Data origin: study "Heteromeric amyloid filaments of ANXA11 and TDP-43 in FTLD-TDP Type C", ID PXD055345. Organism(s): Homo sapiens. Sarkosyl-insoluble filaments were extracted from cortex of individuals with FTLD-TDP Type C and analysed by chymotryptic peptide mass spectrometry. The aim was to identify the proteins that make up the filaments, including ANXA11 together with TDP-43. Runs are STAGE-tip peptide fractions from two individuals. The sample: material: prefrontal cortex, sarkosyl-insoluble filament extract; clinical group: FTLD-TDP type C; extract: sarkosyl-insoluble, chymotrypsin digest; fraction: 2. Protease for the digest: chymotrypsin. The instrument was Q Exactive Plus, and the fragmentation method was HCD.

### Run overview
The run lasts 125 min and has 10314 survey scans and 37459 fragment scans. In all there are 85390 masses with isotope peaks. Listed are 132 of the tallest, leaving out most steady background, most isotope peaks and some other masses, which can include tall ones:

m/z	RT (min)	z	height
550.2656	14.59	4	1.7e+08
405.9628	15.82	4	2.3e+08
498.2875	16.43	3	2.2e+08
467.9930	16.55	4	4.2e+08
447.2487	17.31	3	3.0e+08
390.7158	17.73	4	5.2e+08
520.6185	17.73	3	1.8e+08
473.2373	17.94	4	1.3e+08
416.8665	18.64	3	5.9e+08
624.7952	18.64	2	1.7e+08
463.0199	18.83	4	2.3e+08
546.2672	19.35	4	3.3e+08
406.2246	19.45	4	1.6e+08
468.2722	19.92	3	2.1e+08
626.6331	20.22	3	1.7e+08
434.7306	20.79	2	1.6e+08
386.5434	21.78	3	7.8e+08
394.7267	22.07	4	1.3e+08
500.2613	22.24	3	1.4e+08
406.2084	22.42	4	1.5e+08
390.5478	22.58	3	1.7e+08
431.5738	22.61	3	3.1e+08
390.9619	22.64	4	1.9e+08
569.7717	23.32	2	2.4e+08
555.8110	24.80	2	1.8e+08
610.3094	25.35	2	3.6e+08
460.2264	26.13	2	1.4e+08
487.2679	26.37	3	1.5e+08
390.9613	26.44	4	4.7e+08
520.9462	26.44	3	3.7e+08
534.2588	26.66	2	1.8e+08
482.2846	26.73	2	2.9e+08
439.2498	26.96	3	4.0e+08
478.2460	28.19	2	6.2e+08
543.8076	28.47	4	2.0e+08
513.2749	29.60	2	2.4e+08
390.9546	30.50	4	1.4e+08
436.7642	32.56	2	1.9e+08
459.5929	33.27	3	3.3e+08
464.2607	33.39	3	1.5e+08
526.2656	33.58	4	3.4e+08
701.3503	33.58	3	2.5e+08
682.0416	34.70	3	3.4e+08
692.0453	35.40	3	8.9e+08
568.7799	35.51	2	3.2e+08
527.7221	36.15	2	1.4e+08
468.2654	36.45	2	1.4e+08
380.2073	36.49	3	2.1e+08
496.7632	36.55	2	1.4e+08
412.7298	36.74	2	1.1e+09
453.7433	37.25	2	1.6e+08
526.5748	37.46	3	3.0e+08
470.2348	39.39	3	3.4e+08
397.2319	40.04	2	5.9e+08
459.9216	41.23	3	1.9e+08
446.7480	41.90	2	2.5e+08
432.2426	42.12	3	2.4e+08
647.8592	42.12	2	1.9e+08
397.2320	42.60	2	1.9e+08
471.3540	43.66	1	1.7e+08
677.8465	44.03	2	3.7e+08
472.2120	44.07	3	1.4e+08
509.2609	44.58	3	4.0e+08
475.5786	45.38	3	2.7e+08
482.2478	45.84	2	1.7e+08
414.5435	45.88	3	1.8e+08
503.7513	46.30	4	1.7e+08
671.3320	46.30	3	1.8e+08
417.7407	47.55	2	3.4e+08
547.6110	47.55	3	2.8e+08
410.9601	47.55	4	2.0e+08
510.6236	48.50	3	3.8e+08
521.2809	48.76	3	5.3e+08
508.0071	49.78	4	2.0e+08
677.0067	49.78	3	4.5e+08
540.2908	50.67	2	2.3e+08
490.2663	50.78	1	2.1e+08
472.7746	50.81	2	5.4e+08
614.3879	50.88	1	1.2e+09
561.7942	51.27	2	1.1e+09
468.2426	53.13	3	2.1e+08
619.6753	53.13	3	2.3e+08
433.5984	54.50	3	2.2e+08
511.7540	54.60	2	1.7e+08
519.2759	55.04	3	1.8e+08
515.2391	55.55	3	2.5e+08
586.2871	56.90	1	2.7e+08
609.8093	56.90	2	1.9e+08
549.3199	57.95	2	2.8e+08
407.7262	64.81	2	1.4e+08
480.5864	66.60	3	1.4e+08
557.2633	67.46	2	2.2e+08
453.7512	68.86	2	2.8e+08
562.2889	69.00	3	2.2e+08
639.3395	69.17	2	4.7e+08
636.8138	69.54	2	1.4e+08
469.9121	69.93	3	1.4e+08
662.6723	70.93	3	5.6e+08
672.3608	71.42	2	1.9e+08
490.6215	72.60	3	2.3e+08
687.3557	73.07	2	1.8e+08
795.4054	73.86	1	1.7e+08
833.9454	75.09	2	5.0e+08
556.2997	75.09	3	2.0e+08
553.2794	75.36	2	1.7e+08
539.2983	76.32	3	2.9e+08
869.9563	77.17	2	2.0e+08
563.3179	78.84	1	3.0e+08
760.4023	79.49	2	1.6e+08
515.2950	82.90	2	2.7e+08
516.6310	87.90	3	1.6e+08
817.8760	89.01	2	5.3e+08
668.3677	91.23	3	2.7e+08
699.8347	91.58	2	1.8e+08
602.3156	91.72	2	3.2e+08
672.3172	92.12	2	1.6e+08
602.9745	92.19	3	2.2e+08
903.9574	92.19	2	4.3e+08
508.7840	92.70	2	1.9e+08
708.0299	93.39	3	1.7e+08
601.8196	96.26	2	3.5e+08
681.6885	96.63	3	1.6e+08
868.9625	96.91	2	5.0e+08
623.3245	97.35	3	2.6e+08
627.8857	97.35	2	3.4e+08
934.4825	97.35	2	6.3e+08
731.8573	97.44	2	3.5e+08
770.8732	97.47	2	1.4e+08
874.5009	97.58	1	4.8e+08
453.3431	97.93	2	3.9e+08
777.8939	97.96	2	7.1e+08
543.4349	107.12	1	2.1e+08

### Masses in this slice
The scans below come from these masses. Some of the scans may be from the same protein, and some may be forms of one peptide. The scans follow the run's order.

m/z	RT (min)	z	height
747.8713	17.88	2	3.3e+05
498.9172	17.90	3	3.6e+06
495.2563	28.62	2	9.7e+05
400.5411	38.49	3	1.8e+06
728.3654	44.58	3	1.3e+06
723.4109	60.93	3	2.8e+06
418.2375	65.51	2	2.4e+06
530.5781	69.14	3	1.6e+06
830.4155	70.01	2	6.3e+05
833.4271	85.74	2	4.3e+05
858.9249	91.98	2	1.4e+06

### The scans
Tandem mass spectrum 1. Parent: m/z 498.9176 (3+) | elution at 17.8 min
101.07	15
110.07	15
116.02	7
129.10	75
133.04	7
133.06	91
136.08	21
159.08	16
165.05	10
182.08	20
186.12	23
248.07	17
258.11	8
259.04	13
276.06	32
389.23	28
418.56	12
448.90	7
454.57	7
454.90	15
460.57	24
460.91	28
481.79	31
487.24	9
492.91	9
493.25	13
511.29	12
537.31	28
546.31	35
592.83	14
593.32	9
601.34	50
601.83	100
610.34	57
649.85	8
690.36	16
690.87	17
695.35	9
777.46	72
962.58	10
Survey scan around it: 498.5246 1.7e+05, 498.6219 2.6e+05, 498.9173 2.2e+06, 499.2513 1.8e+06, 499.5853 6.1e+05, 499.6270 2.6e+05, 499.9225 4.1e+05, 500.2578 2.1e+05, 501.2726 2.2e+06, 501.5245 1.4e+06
Proposed sequence: DC[Carbamidomethyl]QEGKPKRTLY
Assignment confidence: 99%
Explained peaks: 101.07 [immonium Q], 133.04 [immonium C(cam)], 136.08 [immonium Y], 182.08 [y1], 186.12 [int GK], 248.07 [a2], 258.11 [int QE], 276.06 [b2], 389.23 [y6(2+)], 460.57 [y11(3+)], 460.91 [y11(3+)+i], 481.79 [y8(2+)], 492.91 [precursor-H2O(3+)], 493.25 [precursor-NH3(3+)], 537.31 [y9-H2O(2+)], 546.31 [y9(2+)], 601.34 [y10-H2O(2+)], 601.83 [y10-NH3(2+)], 610.34 [y10(2+)], 690.36 [y11(2+)], 690.87 [y11(2+)+i], 777.46 [y6], 962.58 [y8]

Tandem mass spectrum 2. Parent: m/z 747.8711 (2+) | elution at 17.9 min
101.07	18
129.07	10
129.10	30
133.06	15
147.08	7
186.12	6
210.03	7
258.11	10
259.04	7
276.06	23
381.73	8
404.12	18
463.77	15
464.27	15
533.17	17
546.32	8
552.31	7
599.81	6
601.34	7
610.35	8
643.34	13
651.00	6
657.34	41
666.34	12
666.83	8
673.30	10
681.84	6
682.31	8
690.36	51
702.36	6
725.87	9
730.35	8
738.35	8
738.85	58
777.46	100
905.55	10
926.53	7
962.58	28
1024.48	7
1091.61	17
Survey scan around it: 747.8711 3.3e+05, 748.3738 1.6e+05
The same neutral mass as scan 1, at another charge and at about the same time. Shared peaks include scan 1's b2, y6, y8, y9(2+), y10(2+) and y11(2+).
Proposed sequence: DC[Carbamidomethyl]QEGKPKRTLY
Assignment confidence: 99%
Explained peaks: 101.07 [immonium Q], 186.12 [int GK], 258.11 [int QE], 276.06 [b2], 404.12 [b3], 533.17 [b4], 546.32 [y9(2+)], 552.31 [y4], 601.34 [y10-H2O(2+)], 610.35 [y10(2+)], 657.34 [b11(2+)], 681.84 [y11-NH3(2+)], 690.36 [y11(2+)], 777.46 [y6], 905.55 [y7], 962.58 [y8], 1091.61 [y9]

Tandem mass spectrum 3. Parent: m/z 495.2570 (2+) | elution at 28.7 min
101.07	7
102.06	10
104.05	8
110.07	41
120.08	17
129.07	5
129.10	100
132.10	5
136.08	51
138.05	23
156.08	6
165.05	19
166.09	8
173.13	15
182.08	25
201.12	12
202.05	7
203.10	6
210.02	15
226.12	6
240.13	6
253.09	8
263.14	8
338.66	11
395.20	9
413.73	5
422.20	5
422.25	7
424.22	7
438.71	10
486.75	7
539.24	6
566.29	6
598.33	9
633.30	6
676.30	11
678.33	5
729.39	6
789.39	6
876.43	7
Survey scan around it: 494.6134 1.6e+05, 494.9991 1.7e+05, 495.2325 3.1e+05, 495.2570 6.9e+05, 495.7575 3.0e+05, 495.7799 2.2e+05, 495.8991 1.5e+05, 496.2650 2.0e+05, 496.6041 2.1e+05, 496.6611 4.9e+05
Proposed sequence: LSLHDNKY
Assignment confidence: 99%
Explained peaks: 110.07 [immonium H], 136.08 [immonium Y], 173.13 [a2], 182.08 [y1], 201.12 [b2], 253.09 [int HD], 338.66 [y5(2+)], 395.20 [y6(2+)], 424.22 [y3], 438.71 [y7(2+)], 486.75 [precursor-NH3(2+)], 539.24 [y4], 566.29 [b5], 676.30 [y5], 789.39 [y6], 876.43 [y7]

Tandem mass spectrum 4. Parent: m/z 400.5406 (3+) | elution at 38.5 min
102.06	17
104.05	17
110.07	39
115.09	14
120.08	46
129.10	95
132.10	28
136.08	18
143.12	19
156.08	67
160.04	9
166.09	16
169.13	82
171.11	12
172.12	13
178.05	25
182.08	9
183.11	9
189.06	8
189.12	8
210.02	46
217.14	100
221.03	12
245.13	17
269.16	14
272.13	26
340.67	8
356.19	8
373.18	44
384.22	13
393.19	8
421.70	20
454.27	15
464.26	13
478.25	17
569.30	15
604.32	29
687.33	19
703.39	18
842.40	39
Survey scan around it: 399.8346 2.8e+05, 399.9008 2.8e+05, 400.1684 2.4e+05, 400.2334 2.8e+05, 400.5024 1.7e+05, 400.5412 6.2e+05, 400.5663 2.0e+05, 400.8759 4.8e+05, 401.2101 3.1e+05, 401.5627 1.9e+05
Proposed sequence: IMIGSEDGKIH
Assignment confidence: 99%
Explained peaks: 102.06 [immonium E], 104.05 [immonium M], 110.07 [immonium H], 156.08 [y1], 217.14 [a2], 245.13 [b2], 269.16 [y2], 340.67 [y6-H2O(2+)], 393.19 [y7(2+)], 421.70 [y8(2+)], 454.27 [y4], 478.25 [y9(2+)], 569.30 [y5], 842.40 [y8]

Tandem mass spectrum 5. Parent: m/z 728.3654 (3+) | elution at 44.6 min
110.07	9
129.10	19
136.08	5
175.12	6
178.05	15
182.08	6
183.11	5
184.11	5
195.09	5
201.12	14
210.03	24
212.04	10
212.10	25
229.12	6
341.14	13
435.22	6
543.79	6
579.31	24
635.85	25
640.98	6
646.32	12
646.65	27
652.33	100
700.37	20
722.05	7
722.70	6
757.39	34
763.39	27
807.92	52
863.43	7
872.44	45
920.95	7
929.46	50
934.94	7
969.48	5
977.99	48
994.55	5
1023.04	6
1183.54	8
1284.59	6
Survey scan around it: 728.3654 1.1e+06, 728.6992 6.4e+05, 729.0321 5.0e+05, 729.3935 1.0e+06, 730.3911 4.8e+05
Proposed sequence: LDPNETNEIANANSRQQIR
Assignment confidence: 99%
Explained peaks: 175.12 [y1], 184.11 [int PN-CO], 201.12 [a2], 212.10 [int PN], 229.12 [b2], 341.14 [int PNE], 543.79 [y9(2+)], 579.31 [y10(2+)], 635.85 [y11(2+)], 652.33 [y17(3+)], 700.37 [y12(2+)], 757.39 [y13(2+)], 807.92 [y14(2+)], 863.43 [y15-H2O(2+)], 872.44 [y15(2+)], 920.95 [y16-NH3(2+)], 929.46 [y16(2+)], 969.48 [y17-NH3(2+)], 977.99 [y17(2+)]

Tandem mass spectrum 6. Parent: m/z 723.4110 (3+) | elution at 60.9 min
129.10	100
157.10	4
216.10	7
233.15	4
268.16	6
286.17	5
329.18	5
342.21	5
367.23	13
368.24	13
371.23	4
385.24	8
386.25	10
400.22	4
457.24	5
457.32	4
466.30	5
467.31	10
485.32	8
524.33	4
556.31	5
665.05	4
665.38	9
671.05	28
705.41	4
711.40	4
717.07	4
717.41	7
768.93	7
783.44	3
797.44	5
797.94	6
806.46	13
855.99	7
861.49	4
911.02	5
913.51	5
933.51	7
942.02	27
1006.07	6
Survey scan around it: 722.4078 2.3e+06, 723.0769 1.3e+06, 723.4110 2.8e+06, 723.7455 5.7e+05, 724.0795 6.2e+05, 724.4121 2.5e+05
Proposed sequence: GVKGDVAVVRINSPNSKVNTL via the M+1 peak
Assignment confidence: 90%
Explained peaks: 129.10 [a2], 157.10 [b2], 216.10 [int NT], 233.15 [y2], 268.16 [b3-NH3], 329.18 [y3-H2O], 342.21 [b4], 400.22 [int VKGD], 457.24 [b5], 556.31 [b6], 671.05 [y19(3+)], 717.07 [precursor-H2O(3+)], 717.41 [precursor-NH3(3+)], 797.44 [b16(2+)], 797.94 [y15-NH3(2+)], 806.46 [y15(2+)], 855.99 [y16(2+)], 861.49 [b17(2+)], 911.02 [b18(2+)], 913.51 [y17(2+)], 933.51 [y18-NH3(2+)], 942.02 [y18(2+)], 1006.07 [y19(2+)]

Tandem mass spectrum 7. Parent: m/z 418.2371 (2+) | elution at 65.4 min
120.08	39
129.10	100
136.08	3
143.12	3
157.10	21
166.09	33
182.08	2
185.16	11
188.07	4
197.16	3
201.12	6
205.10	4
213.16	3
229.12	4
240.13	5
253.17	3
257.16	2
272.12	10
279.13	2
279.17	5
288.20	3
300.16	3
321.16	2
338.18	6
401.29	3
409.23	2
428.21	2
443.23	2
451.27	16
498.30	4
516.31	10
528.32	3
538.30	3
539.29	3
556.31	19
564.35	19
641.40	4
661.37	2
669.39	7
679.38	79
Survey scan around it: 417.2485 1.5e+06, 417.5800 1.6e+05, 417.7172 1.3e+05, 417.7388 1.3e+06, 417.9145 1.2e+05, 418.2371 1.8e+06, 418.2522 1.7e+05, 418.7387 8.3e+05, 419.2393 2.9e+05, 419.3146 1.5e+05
Proposed sequence: GVDLIRY
Assignment confidence: 99%
Explained peaks: 129.10 [a2], 136.08 [immonium Y], 157.10 [b2], 182.08 [y1], 201.12 [int DL-CO], 229.12 [int DL], 272.12 [b3], 321.16 [y2-NH3], 338.18 [y2], 409.23 [precursor-H2O(2+)], 451.27 [y3], 498.30 [int DLIR], 564.35 [y4], 661.37 [y5-H2O], 679.38 [y5]

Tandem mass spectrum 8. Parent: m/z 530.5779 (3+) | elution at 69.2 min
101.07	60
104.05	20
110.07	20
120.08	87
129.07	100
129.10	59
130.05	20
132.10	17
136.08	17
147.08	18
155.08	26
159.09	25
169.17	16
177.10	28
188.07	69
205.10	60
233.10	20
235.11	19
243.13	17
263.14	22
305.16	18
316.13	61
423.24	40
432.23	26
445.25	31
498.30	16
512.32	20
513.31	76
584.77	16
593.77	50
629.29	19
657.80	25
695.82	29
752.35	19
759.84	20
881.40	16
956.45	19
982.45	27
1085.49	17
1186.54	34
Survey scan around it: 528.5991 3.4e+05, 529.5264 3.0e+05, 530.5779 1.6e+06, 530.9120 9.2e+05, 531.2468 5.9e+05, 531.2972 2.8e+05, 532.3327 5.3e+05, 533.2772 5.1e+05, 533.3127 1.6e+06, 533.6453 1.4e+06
Proposed sequence: AGAGFTEEKDHLEW
Assignment confidence: 99%
Explained peaks: 101.07 [a2], 110.07 [immonium H], 120.08 [immonium F], 129.07 [b2], 159.09 [immonium W], 205.10 [y1], 243.13 [int LE], 316.13 [y2-H2O], 584.77 [y9-H2O(2+)], 593.77 [y9(2+)], 695.82 [y11(2+)], 759.84 [y13(2+)], 956.45 [y7], 1085.49 [y8], 1186.54 [y9]

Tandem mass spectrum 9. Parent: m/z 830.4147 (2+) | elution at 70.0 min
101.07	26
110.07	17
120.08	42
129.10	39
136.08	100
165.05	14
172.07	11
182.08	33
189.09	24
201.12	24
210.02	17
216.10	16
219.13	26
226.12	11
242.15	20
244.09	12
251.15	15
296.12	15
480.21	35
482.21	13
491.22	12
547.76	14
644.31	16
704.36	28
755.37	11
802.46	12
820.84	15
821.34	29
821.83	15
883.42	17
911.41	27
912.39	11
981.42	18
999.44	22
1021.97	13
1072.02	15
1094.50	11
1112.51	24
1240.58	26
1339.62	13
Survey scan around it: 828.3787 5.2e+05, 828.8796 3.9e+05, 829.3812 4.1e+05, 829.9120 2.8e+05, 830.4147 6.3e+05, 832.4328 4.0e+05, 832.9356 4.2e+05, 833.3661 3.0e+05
Proposed sequence: IHGTEGTDSTLQVTSL via the M+1 peak
Assignment confidence: 90%
Explained peaks: 101.07 [immonium Q], 110.07 [immonium H], 201.12 [y2-H2O], 219.13 [y2], 251.15 [b2], 491.22 [b10-H2O(2+)], 547.76 [b11-H2O(2+)], 755.37 [b15-H2O(2+)], 981.42 [b10-H2O], 999.44 [b10], 1094.50 [b11-H2O], 1112.51 [b11], 1240.58 [b12]

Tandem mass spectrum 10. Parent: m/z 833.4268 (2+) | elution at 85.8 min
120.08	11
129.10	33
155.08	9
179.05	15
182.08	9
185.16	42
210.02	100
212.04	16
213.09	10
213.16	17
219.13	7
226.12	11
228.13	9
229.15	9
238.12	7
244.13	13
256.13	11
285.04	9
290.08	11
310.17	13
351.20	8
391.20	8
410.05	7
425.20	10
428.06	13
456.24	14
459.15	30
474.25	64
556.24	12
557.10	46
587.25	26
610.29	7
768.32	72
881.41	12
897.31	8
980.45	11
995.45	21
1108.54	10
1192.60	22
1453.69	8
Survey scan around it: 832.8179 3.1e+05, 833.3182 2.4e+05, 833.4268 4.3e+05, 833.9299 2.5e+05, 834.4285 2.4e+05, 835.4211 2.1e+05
Proposed sequence: VIGSFVDKSMQPGTSL
Assignment confidence: 60%
Explained peaks: 120.08 [immonium F], 185.16 [a2], 213.16 [b2], 219.13 [y2], 238.12 [int PGT-H2O], 256.13 [int PGT], 391.20 [int GSFV], 456.24 [y5-H2O], 474.25 [y5], 1192.60 [b11], 1453.69 [y14]

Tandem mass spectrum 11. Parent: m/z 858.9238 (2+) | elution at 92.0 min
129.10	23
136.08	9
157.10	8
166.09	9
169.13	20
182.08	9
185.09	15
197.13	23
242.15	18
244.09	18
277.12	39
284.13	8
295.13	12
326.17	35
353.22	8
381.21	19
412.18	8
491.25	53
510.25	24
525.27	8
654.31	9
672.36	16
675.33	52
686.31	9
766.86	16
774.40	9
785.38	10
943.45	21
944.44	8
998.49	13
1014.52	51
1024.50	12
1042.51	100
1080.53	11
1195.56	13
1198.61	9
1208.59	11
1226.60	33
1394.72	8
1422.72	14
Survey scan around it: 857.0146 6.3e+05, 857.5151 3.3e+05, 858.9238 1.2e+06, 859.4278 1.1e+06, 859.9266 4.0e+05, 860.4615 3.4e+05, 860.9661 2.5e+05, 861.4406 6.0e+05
Proposed sequence: DLDRGEVGTVPSPVEF
Assignment confidence: 90%
Explained peaks: 129.10 [int VG-CO], 157.10 [int VG], 166.09 [y1], 169.13 [int VP-CO], 185.09 [int PS], 197.13 [int VP], 277.12 [y2-H2O], 295.13 [y2], 326.17 [int PVE], 381.21 [int VPSP], 491.25 [y4], 510.25 [int PSPVE], 675.33 [y6], 686.31 [b6], 774.40 [y7], 785.38 [b7], 943.45 [b9], 1014.52 [a10], 1024.50 [b10-H2O], 1042.51 [b10], 1198.61 [a12], 1208.59 [b12-H2O], 1226.60 [b12], 1394.72 [a14], 1422.72 [b14]

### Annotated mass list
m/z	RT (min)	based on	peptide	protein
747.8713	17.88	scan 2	DC[Carbamidomethyl]QEGKPKRTLY	WDR82
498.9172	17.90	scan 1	DC[Carbamidomethyl]QEGKPKRTLY	WDR82
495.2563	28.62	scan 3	LSLHDNKY	WDR82
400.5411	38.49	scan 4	IMIGSEDGKIH	WDR82
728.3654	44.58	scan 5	LDPNETNEIANANSRQQIR	RPL19
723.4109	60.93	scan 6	GVKGDVAVVRINSPNSKVNTL via the M+1 peak	HADHA
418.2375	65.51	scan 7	GVDLIRY	WDR82
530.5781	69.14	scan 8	AGAGFTEEKDHLEW	PORCN
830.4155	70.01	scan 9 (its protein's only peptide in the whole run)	IHGTEGTDSTLQVTSL via the M+1 peak	MTMR9 (rests on one peptide)
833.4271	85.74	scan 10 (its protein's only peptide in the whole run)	VIGSFVDKSMQPGTSL (uncertain)	TRMT10C, if the peptide is right (rests on one peptide)
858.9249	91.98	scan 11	DLDRGEVGTVPSPVEF	PORCN

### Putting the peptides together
- Scans 1, 2, 3, 4 and 7: 4 peptides of WD repeat-containing protein 82 (WDR82, Q6UXN9). These scans cover residues 49-60, 65-71, 92-99 and 254-264 of its 313 residues.
- Scans 8 and 11: 2 peptides of Protein-serine O-palmitoleoyltransferase porcupine (PORCN, Q9H237). These scans cover residues 140-155 and 269-282 of its 461 residues.